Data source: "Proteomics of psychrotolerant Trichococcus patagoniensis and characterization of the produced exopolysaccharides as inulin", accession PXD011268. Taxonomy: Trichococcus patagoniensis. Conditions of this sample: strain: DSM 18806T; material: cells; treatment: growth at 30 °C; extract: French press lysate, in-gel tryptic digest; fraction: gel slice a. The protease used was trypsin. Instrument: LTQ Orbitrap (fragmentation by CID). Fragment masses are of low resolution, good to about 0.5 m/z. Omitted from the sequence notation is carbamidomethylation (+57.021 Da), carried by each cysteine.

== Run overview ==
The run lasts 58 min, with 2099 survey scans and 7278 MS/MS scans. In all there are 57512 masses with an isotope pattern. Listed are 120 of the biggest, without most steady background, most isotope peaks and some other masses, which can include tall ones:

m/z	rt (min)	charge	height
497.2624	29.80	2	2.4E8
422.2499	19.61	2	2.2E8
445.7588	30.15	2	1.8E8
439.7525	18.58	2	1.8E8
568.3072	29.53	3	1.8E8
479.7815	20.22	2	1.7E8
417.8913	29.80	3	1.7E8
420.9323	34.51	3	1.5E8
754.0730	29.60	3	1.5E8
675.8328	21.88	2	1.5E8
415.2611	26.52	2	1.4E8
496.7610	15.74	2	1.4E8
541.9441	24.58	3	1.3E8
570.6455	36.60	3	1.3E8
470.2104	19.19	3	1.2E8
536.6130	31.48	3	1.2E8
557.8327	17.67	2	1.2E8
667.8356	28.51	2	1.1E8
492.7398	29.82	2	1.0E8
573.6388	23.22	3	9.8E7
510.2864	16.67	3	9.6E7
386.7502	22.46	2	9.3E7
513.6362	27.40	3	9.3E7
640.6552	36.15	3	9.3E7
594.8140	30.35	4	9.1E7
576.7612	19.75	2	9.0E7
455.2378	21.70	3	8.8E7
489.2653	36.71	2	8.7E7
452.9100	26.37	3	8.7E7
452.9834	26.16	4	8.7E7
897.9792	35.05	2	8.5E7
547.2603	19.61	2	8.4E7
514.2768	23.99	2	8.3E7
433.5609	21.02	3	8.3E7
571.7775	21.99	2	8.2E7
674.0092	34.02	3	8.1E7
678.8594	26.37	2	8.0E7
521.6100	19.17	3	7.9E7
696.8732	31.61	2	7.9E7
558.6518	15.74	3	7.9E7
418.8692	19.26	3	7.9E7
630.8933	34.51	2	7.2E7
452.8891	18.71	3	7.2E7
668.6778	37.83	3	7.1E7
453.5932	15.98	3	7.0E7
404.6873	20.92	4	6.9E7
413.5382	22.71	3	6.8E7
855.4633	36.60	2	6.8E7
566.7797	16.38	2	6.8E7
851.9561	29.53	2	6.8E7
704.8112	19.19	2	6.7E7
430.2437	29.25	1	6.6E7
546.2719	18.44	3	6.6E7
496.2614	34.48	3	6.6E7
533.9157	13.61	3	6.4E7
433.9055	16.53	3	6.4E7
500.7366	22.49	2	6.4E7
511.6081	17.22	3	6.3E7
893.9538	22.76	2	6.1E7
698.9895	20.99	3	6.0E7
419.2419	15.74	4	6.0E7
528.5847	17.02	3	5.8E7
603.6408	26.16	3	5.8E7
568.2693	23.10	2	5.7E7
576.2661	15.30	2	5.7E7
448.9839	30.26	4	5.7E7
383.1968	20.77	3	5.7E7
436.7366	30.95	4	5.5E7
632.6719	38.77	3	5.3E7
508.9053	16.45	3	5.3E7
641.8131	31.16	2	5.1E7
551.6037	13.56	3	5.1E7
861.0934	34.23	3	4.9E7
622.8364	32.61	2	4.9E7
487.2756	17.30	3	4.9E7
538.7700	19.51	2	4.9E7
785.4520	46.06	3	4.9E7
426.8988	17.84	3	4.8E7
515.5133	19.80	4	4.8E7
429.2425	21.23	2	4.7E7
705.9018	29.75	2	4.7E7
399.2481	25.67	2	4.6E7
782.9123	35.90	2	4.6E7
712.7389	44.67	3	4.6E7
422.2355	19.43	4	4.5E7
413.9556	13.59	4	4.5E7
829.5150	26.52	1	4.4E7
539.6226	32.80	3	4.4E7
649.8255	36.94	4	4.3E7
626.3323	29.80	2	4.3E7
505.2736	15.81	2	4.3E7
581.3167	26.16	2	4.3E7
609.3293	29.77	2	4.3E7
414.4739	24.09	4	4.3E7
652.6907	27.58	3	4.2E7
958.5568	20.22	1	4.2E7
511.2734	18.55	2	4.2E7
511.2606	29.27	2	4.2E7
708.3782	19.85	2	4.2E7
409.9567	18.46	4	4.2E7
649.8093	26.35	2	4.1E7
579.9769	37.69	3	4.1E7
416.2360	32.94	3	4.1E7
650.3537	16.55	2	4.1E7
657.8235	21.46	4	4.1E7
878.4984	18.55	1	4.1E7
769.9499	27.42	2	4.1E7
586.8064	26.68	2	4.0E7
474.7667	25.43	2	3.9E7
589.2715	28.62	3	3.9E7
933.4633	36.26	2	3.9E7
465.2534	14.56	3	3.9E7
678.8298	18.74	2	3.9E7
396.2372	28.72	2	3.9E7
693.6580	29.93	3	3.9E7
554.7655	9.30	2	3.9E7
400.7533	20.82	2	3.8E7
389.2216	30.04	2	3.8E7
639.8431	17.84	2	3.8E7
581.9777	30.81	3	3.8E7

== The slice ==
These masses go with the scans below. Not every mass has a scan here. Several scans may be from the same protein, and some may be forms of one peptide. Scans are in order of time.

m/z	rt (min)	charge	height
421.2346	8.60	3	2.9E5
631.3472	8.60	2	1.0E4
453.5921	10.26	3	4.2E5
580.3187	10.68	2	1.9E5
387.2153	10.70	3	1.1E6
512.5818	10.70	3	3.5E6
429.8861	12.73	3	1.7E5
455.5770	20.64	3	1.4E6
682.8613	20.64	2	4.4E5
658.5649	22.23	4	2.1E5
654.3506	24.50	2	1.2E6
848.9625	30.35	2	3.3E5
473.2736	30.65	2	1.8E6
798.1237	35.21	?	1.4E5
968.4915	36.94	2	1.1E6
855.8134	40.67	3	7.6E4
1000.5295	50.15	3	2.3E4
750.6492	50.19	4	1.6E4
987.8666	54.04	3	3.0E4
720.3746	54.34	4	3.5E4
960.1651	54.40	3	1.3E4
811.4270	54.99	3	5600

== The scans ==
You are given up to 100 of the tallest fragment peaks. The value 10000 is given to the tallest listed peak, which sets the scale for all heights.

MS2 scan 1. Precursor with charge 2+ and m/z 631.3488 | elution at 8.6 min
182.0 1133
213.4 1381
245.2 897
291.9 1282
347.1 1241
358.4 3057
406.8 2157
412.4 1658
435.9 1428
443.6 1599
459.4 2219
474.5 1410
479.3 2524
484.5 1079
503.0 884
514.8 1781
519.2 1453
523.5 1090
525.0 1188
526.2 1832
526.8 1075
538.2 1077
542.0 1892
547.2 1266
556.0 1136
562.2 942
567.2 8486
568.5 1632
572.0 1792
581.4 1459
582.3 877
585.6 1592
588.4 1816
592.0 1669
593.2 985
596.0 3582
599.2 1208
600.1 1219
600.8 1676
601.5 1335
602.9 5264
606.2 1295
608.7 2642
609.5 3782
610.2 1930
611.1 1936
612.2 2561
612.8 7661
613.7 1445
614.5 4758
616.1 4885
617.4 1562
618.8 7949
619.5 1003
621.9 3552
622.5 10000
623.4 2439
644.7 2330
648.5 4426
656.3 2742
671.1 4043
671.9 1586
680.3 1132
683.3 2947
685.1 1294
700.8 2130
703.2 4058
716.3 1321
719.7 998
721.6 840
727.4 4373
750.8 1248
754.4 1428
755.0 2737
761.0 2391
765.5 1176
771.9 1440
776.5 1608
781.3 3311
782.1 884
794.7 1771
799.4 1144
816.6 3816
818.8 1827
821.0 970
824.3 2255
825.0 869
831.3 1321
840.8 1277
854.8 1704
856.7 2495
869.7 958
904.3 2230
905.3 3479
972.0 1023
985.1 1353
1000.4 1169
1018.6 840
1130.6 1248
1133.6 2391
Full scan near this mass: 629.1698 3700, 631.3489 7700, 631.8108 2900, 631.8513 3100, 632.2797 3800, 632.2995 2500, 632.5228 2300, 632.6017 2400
What each peak is:
y3 +NPK 358.4
y6 +GAK 614.5
y7 +I 727.4
y10 +YQD 1133.6
b5 648.5
b7 +GA 776.5
b9 +KN 1018.6
prec-H2O++ 622.5
Match: KYQDIGAKNPK
Estimated confidence: good

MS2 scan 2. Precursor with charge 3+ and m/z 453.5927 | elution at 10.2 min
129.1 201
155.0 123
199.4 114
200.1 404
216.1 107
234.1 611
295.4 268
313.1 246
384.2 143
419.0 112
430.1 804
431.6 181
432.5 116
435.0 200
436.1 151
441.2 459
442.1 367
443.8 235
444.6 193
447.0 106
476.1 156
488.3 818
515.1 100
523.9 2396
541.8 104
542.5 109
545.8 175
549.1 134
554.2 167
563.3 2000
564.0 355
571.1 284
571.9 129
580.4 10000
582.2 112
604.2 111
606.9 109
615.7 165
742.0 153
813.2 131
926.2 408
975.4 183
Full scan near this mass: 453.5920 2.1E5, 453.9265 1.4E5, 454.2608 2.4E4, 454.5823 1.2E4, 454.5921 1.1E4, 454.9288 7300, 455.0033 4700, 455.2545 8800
What each peak is:
y2 +SK 234.1
y9 975.4
y9++ 488.3
y10++ +A 523.9
y11++ +L 580.4
y12+++ +K 430.1
b2 +AK 200.1
b3 +L 313.1
b11++ 563.3
y1-H2O 129.1
y8-H2O++ 443.8
y11-H2O++ 571.1
Match: AKLAAGNEKLESK
Estimated confidence: firm

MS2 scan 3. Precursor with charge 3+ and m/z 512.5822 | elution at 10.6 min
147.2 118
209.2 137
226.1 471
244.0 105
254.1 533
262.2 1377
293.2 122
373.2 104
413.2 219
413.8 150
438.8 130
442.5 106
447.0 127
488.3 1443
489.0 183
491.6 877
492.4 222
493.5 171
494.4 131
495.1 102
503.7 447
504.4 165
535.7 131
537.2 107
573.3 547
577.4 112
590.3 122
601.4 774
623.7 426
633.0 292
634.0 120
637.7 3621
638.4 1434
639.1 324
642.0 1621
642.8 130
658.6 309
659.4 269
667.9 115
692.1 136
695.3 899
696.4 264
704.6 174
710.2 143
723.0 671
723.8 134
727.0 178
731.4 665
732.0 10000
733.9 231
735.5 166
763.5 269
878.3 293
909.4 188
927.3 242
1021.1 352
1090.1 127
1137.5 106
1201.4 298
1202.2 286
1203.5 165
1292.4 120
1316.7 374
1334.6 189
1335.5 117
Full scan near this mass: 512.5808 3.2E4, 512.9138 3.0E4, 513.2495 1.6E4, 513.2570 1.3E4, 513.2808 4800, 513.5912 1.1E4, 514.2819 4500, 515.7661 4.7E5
What each peak is:
y2 +DK 262.2
y8 878.3
y9++ +Q 503.7
b6 658.6
b12++ 637.7
b13++ +D 695.3
Match: IATPFQLDADAMDK
Estimated confidence: speculative

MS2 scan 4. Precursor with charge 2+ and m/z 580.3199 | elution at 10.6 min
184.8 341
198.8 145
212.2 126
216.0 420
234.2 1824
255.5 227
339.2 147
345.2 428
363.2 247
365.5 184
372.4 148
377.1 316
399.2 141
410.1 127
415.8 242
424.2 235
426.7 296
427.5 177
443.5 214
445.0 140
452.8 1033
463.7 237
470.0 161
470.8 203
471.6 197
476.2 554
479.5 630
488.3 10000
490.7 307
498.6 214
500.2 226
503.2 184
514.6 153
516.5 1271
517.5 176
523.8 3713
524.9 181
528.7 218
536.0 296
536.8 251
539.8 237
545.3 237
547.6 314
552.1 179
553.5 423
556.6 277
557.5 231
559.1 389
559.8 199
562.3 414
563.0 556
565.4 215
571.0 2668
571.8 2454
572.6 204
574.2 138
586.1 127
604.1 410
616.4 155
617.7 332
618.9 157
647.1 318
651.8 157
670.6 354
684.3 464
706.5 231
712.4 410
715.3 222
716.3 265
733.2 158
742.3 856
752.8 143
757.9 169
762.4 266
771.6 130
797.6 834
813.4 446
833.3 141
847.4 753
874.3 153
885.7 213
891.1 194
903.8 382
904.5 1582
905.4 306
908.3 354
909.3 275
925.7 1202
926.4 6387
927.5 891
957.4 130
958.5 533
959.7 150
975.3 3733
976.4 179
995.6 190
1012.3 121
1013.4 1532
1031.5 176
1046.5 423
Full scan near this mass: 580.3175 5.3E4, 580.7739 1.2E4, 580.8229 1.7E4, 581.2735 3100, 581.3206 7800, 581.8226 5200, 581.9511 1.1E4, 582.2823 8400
Against scan 2, the neutral mass is about 199.13 Da lighter. Recurring here: scan 2's y2, y9, y9++ and y10++.
What each peak is:
y2 +SK 234.2
y3 +E 363.2
y4 +L 476.2
y7 +NEK 847.4
y8 +G 904.5
y8++ 452.8
y9 +A 975.3
y9++ 488.3
y10 +A 1046.5
y10++ 523.8
b7 684.3
b8 +L 797.6
b9 +E 926.4
b10 +S 1013.4
y2-H2O 216.0
y6-H2O 715.3
y6-NH3 716.3
prec-H2O++ 571.0
y8 M+1 905.4
b9 M+1 927.5
y9 M+1 976.4
Match: LAAGNEKLESK
Estimated confidence: firm

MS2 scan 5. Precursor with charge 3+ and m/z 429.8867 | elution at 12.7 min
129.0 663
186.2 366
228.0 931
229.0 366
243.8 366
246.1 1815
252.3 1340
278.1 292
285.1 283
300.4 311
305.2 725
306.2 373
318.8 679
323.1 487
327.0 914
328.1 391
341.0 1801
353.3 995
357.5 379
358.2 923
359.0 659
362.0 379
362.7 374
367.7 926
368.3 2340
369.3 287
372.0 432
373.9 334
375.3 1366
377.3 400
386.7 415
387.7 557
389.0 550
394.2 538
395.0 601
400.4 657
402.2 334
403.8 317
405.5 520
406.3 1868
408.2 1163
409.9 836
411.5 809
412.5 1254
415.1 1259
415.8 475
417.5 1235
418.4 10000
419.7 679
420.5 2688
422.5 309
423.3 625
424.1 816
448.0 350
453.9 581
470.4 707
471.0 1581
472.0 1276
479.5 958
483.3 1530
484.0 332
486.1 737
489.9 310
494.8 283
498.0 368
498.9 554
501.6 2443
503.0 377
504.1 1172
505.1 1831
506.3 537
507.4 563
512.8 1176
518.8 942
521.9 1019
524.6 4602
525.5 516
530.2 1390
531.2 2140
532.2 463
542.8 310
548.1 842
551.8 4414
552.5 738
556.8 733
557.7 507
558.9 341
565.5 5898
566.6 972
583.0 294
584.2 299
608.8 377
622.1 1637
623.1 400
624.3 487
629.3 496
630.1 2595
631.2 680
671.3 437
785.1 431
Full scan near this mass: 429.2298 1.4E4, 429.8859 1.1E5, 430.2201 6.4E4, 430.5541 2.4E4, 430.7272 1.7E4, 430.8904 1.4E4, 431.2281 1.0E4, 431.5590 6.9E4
What each peak is:
y2 +AR 246.1
y3 +E 375.3
y4++ +K 252.3
y6++ +SD 353.3
y7++ +L 409.9
y8++ +F 483.3
y9++ +H 551.8
b2 +AN 186.2
b3 +H 323.1
b9++ 521.9
y3-NH3 358.2
b9-H2O++ 512.8
prec-H2O+++ 424.1
Match: ANHFLSDKEAR
Estimated confidence: firm

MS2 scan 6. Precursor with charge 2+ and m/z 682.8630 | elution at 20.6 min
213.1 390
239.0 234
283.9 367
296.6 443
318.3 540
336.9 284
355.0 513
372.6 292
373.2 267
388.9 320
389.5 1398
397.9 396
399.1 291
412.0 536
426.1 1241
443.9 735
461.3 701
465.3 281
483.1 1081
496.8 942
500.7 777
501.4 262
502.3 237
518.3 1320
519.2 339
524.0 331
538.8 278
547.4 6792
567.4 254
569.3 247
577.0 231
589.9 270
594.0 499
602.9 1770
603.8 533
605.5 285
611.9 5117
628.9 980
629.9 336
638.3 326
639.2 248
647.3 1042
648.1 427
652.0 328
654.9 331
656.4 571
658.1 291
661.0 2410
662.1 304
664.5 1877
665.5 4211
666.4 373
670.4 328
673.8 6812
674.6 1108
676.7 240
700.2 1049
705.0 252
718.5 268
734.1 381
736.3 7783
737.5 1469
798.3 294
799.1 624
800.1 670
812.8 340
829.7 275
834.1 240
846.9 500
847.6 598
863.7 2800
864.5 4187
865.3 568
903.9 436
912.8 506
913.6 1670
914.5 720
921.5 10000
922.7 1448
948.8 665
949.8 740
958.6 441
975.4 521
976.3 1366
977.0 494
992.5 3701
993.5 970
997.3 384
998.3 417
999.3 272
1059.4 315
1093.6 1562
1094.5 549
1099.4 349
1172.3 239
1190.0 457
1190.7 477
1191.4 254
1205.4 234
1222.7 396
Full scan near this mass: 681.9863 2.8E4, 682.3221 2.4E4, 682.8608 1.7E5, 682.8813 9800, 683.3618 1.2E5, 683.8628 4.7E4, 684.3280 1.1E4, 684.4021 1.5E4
What each peak is:
y3 +TIR 389.5
y4 +E 518.3
y5 +F 665.5
y6 +A 736.3
y7 +K 864.5
y8 +G 921.5
y9 +A 992.5
y9++ 496.8
y10 +T 1093.6
y10++ 547.4
y11 +E 1222.7
y11++ 611.9
b4 373.2
b8 700.2
b10 +FE 976.3
b12 +TI 1190.7
y11-H2O++ 602.9
b5-H2O 426.1
b6-H2O 483.1
y5-H2O or y12++ 647.3
prec-H2O++ 673.8
y4 M+1 519.2
y5 M+1 666.4
y6 M+1 737.5
y7 M+1 865.3
y8 M+1 922.7
y9 M+1 993.5
y10 M+1 1094.5
Match: AAETAGKAFETIR
Estimated confidence: firm

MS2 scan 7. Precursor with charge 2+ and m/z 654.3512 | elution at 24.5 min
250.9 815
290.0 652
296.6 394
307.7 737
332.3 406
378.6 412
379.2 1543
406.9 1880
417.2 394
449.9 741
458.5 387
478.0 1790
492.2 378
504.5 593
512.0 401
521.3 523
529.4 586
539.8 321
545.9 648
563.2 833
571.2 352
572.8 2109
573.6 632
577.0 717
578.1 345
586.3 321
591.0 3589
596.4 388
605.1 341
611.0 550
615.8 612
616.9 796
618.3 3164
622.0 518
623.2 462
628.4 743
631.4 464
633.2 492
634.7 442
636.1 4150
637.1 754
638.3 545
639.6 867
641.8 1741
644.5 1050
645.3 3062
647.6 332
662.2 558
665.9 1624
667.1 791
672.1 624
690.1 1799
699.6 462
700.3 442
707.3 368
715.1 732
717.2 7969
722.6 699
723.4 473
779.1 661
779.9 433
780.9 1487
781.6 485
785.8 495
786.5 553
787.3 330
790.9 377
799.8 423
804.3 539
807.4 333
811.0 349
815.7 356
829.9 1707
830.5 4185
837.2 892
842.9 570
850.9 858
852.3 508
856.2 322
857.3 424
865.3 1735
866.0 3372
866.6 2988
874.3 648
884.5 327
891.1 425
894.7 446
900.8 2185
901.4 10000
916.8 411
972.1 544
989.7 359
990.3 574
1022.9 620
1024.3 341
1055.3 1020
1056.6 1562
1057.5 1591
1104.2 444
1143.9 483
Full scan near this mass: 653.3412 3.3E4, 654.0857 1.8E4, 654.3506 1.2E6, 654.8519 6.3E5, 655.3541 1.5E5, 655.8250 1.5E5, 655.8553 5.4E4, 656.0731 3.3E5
What each peak is:
y4 417.2
y6 +NS 618.3
y7 +V 717.2
y8 +I 830.5
y9 +A 901.4
y11 +GV 1057.5
y12++ +S 572.8
b2 +YS 250.9
b5 +GVA 478.0
b6 +I 591.0
b7 +V 690.1
b8 +N 804.3
b10 +SV 990.3
b3-H2O 290.0
b9-NH3 874.3
a4 379.2
a6 563.2
b4 or y8-H2O++ 406.9
prec-H2O++ 645.3
Match: YSGVAIVNSVNGK
Estimated confidence: firm

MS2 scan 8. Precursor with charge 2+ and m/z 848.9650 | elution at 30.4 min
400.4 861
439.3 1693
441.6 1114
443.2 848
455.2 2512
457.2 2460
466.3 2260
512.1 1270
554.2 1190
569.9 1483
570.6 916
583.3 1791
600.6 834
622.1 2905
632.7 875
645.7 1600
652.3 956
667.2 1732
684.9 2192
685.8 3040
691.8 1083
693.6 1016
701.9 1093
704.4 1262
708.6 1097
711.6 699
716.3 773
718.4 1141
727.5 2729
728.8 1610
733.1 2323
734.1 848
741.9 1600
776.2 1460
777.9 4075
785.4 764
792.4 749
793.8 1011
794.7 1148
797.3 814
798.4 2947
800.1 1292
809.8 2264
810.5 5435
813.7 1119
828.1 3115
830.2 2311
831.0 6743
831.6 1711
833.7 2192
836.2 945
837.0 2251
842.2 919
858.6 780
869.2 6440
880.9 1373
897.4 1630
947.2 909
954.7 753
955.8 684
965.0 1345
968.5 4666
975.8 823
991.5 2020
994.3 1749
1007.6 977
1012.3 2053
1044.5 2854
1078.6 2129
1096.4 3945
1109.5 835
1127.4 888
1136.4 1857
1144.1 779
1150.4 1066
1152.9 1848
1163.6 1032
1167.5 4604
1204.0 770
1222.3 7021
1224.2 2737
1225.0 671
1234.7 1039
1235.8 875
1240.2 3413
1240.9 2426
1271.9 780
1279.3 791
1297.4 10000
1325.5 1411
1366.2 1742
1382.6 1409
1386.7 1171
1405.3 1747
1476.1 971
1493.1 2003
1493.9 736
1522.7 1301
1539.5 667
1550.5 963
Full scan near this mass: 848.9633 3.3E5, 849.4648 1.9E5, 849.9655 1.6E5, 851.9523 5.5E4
What each peak is:
y5 457.2
y8 +LDI 798.4
y9 +A 869.2
y10 +V 968.5
y11 +Q 1096.4
y12 +A 1167.5
y14 +TG 1325.5
y15 +G 1382.6
y15++ 691.8
y16++ +A 727.5
y17++ +T 777.9
b10 828.1
b12 +AL 1012.3
b13 +D 1127.4
b15 +IG 1297.4
y7-H2O 667.2
b6-H2O 455.2
b7-H2O 512.1
b8-H2O 583.3
b12-H2O 994.3
b13-H2O 1109.5
b15-H2O 1279.3
Match: AATAGTGAQVALDIGPVGK
Estimated confidence: firm

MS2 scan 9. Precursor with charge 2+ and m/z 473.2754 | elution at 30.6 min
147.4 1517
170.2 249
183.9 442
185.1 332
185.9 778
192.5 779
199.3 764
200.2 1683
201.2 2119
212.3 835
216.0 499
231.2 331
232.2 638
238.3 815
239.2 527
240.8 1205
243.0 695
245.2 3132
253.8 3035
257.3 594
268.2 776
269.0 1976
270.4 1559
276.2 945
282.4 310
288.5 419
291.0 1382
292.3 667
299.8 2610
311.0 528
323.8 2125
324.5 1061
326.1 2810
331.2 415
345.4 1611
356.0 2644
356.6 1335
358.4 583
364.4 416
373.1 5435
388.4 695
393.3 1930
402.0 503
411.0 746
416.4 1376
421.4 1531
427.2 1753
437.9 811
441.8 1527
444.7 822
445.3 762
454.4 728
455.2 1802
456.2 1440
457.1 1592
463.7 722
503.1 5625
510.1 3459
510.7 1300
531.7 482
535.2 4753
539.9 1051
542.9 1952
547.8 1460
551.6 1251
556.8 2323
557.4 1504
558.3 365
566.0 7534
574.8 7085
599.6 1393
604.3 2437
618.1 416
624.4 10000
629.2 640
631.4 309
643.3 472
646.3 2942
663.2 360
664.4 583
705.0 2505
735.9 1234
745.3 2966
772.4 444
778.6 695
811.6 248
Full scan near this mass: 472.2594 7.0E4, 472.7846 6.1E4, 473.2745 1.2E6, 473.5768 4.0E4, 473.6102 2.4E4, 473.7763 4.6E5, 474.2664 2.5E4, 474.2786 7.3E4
What each peak is: none made
Match: no peptide assigned

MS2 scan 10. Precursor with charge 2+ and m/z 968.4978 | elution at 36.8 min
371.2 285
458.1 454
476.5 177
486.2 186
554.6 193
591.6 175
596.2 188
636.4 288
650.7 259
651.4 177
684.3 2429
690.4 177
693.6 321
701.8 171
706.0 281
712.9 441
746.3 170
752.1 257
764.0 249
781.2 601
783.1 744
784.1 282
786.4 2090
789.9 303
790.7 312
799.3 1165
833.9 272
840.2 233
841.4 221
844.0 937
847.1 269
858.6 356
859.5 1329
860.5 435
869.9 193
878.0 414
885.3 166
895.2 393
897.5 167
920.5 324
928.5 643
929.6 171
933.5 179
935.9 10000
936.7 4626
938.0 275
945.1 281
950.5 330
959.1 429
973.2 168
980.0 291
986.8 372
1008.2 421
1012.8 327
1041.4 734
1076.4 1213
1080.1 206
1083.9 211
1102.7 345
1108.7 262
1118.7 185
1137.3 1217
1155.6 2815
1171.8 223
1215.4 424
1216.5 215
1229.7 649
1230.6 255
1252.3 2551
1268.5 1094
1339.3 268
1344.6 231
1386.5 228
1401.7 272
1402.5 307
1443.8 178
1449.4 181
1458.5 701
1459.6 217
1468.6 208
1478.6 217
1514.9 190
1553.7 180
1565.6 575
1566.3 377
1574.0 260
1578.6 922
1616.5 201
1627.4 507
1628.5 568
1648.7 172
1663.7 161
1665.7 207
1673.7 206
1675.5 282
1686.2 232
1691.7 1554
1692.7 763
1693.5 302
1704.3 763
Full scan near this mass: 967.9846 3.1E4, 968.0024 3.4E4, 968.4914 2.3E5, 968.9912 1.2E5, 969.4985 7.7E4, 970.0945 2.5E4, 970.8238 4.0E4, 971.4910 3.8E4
What each peak is:
y4 458.1
y6 +PE 684.3
y7 +D 799.3
y8 +E 928.5
y9 +L 1041.4
y10 +N 1155.6
y11 +L 1268.5
y13 +EA 1468.6
y14 +P 1565.6
b4 371.2
b9 895.2
b11 +LE 1137.3
b12 +D 1252.3
b14 +PE 1478.6
y8 M+1 929.6
Match: AGQNPEALNLEDPELLGR
Estimated confidence: firm

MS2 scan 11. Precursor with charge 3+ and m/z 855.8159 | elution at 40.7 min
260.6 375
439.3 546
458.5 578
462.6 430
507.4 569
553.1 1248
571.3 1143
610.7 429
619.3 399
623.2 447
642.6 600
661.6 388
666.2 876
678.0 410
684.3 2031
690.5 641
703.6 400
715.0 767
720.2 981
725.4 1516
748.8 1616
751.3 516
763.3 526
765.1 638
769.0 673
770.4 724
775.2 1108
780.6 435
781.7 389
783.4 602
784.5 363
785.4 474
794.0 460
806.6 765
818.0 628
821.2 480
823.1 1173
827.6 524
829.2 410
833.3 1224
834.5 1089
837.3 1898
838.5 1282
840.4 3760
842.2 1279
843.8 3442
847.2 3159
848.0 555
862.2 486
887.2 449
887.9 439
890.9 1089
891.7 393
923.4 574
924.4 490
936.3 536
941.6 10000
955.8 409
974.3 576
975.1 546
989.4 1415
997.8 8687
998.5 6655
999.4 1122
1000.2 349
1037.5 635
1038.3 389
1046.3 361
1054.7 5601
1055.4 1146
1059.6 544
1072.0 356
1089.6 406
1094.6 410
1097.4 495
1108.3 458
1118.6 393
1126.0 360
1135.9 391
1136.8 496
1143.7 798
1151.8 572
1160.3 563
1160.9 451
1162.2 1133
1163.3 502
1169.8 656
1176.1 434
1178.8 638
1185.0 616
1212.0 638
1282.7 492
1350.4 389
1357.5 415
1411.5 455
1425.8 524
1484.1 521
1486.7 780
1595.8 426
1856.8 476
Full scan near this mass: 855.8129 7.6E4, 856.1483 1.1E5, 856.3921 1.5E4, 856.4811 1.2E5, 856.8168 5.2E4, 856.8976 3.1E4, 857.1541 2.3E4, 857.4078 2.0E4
What each peak is:
y9 998.5
y12++ +GEV 642.6
y13++ +A 678.0
y14 +A 1425.8
y17++ +NQI 890.9
y18++ +T 941.6
y19++ +L 997.8
y20++ +I 1054.7
y21++ +Q 1118.6
y22++ +S 1162.2
b5 571.3
b6 +L 684.3
b7 +T 785.4
b12 1282.7
b5-H2O 553.1
b6-H2O 666.2
y22+++ or b15-H2O++ 775.2
y19-H2O++ or y19-NH3++ 989.4
y9 M+1 999.4
Match: ELSQILTNQIAAGEVIERPASVVK
Estimated confidence: firm

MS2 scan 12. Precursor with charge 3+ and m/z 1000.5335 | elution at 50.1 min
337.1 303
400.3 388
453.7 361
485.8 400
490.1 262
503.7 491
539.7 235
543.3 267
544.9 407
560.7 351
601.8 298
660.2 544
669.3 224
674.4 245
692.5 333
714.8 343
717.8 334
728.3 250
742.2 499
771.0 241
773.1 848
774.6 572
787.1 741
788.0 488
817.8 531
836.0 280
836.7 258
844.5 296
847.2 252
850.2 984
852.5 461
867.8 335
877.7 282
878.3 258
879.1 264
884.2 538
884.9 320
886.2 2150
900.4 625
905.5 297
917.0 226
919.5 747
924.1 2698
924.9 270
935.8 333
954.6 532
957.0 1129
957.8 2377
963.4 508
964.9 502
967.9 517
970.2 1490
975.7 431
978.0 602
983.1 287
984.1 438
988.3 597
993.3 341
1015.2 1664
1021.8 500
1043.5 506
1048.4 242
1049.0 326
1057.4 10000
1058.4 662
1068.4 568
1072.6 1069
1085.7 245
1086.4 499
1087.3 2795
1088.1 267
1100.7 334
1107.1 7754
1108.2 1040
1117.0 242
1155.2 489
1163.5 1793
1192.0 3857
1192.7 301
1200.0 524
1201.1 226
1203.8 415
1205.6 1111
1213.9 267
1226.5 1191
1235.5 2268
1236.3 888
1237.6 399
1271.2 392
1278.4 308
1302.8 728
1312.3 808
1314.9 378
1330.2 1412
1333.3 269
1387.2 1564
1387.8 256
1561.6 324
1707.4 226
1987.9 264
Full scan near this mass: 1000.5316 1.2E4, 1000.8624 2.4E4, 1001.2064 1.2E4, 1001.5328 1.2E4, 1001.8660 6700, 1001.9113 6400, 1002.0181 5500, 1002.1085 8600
What each peak is:
y8 900.4
y11 +TKP 1226.5
y15++ 852.5
y17++ +PL 957.8
y19++ +EA 1057.4
y20++ +V 1107.1
y21++ +L 1163.5
y22++ +G 1192.0
y23++ +S 1235.5
y25++ +GM 1330.2
y26++ +D 1387.2
b8 787.1
b9 +V 886.2
b10 +E 1015.2
b11 +A 1086.4
b25-H2O++ or b25-NH3++ 1312.3
b8 M+1 788.0
Match: IIDGMSGLVEAPLQFDSTKPEVLEAALR
Estimated confidence: firm

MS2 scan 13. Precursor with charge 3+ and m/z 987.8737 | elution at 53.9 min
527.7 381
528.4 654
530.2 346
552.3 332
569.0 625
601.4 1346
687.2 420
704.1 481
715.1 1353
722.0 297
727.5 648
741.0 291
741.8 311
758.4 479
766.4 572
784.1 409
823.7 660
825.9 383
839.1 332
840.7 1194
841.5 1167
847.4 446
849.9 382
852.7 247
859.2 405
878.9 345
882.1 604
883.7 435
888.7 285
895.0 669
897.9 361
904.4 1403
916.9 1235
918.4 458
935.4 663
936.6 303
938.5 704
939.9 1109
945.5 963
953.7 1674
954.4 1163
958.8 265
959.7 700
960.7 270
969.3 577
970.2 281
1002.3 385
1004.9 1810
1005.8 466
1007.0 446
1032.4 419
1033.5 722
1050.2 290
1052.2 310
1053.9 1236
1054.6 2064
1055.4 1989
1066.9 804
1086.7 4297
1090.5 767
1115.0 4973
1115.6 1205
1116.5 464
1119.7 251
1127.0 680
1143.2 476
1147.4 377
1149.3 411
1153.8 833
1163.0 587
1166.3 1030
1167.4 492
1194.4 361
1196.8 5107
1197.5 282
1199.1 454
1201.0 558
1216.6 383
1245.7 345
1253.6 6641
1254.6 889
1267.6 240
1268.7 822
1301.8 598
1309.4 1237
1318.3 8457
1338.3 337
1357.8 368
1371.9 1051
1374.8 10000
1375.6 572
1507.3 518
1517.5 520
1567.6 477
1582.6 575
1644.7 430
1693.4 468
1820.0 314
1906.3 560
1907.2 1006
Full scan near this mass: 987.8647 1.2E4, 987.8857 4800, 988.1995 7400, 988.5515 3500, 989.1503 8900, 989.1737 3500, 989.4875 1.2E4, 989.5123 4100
What each peak is:
y10 1054.6
y11 +V 1153.8
y12 +D 1268.7
y14++ +GK 727.5
y17++ +IDL 897.9
y19++ +DV 1004.9
y20++ +Y 1086.7
y21++ +G 1115.0
y22++ +Y 1196.8
y23++ +N 1253.6
y24++ +E 1318.3
y25++ +L 1374.8
y25+++ 916.9
b10 1166.3
b16++ 904.4
b17++ +V 953.7
b25++ 1371.9
y24-H2O++ 1309.4
b5-NH3 552.3
b8-NH3 935.4
y7 or b6-NH3 715.1
b8-NH3 M+1 936.6
b10 M+1 1167.4
Match: VLLENYGYDVIDLGKDVPIEEVVAVAK as its M+1 isotope
Estimated confidence: firm

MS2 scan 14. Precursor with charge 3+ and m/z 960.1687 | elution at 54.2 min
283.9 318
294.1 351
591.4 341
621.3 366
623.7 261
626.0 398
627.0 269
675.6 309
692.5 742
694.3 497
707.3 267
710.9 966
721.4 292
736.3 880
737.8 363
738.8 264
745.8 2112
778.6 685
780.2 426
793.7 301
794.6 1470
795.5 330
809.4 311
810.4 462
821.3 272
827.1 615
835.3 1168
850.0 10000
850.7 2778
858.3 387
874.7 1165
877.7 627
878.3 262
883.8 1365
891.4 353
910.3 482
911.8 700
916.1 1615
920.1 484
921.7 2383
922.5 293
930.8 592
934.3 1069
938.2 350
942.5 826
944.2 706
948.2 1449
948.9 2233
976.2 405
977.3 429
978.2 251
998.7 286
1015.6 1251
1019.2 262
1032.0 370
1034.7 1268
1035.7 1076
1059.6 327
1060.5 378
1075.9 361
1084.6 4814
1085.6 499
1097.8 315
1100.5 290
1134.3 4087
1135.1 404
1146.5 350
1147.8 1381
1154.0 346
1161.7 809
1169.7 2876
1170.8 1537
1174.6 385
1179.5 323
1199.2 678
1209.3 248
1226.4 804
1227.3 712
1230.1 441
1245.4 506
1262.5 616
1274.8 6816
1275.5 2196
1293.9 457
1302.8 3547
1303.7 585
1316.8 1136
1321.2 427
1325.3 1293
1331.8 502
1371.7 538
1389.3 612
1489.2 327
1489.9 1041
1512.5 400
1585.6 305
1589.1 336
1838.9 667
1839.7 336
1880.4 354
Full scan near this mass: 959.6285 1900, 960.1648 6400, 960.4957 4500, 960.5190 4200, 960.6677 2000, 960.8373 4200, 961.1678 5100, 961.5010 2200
What each peak is:
y13 1489.9
y13++ 745.8
y16 +HIV 1838.9
y16++ 920.1
y19++ +VDD 1084.6
y20++ +V 1134.3
y21++ +A 1169.7
y22++ +L 1226.4
y23++ +P 1274.8
y23+++ 850.0
y24++ +T 1325.3
b8 810.4
b24++ 1302.8
y13-H2O++ 736.3
y25-H2O+++ 916.1
b13-H2O 1371.7
b18-H2O++ 948.9
b22-H2O++ 1147.8
Match: DNTPLAVVDDHIVPALDEVGKLYEQK
Estimated confidence: firm

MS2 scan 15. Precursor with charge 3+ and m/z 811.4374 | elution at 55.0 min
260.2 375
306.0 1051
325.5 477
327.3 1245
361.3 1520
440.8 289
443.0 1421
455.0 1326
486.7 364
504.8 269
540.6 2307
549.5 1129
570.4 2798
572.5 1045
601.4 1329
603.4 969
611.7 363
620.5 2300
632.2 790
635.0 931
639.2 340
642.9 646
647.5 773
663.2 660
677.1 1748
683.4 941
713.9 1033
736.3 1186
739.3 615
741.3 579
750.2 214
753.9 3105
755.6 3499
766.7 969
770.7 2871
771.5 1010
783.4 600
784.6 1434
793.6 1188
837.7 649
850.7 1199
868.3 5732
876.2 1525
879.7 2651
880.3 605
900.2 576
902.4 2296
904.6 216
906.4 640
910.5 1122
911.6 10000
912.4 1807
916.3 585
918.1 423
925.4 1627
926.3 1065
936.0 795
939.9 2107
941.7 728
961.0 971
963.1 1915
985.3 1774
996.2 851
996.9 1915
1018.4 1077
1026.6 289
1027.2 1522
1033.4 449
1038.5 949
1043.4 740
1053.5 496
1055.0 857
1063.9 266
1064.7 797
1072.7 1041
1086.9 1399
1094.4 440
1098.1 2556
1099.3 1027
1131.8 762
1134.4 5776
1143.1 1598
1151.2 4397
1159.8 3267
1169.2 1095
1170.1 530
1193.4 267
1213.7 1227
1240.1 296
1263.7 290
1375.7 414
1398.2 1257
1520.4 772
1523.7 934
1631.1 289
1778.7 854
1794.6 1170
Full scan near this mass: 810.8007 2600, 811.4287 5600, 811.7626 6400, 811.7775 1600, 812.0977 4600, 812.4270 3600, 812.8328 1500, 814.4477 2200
What each peak is:
y2 +LK 260.2
y3 +T 361.3
y6 +VM(ox)E 736.3
y9 +QEA 1064.7
y11 +AQ 1263.7
y11++ 632.2
y14++ +TAA 753.9
y18++ 996.9
y21++ +LVD 1159.8
b5 601.4
b20++ 1086.9
y21-H2O++ 1151.2
b18-H2O++ 963.1
b21-H2O++ 1134.4
Match: LLVDCLVLTAAAQQEAVM(ox)ETLK
Estimated confidence: good

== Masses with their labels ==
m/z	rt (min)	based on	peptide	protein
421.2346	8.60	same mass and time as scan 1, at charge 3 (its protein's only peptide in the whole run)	KYQDIGAKNPK	ftsH (rests on one peptide)
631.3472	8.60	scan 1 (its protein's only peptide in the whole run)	KYQDIGAKNPK	ftsH (rests on one peptide)
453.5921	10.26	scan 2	AKLAAGNEKLESK	Methionine synthase (A0A2T5IBA8)
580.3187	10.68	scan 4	LAAGNEKLESK	Methionine synthase (A0A2T5IBA8)
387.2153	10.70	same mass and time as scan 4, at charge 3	LAAGNEKLESK	Methionine synthase (A0A2T5IBA8)
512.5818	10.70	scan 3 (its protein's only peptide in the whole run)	IATPFQLDADAMDK (only a guess)	sigA, if the peptide is right (rests on one peptide)
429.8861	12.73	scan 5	ANHFLSDKEAR	mutL
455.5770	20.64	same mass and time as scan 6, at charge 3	AAETAGKAFETIR	Methionine synthase (A0A2T5IBA8)
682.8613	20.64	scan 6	AAETAGKAFETIR	Methionine synthase (A0A2T5IBA8)
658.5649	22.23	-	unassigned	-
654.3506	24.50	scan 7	YSGVAIVNSVNGK	Methionine synthase (A0A2T5IBA8)
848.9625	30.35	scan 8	AATAGTGAQVALDIGPVGK	Methionine synthase (A0A2T5IBA8)
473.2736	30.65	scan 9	unassigned	-
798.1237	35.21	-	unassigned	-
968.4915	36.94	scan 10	AGQNPEALNLEDPELLGR	Methionine synthase (A0A2T5IBA8)
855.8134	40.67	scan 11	ELSQILTNQIAAGEVIERPASVVK	mutL
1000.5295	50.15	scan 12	IIDGMSGLVEAPLQFDSTKPEVLEAALR	Methionine synthase (A0A2T5IBA8)
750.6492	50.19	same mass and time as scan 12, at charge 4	IIDGMSGLVEAPLQFDSTKPEVLEAALR	Methionine synthase (A0A2T5IBA8)
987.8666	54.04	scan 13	VLLENYGYDVIDLGKDVPIEEVVAVAK as its M+1 isotope	Methionine synthase (A0A2T5IBA8)
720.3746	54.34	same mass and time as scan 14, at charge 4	DNTPLAVVDDHIVPALDEVGKLYEQK	Methionine synthase (A0A2T5IBA8)
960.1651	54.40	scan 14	DNTPLAVVDDHIVPALDEVGKLYEQK	Methionine synthase (A0A2T5IBA8)
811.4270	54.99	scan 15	LLVDCLVLTAAAQQEAVM(ox)ETLK	Methionine synthase (A0A2T5IBA8)

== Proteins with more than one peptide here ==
- Scans 2, 4, 6, 7, 8, 10, 12, 13, 14 and 15: 10 peptides of Methionine synthase (C8U37_12421, A0A2T5IBA8). These scans cover residues 29-46, 91-109, 372-399, 401-413, 469-490, 611-636, 646-671 and 693-719 of its 793 residues.
- Scans 5 and 11: 2 peptides of DNA mismatch repair protein MutL (mutL, A0A2T5ILH6). These scans cover residues 6-29 and 625-635 of its 676 residues.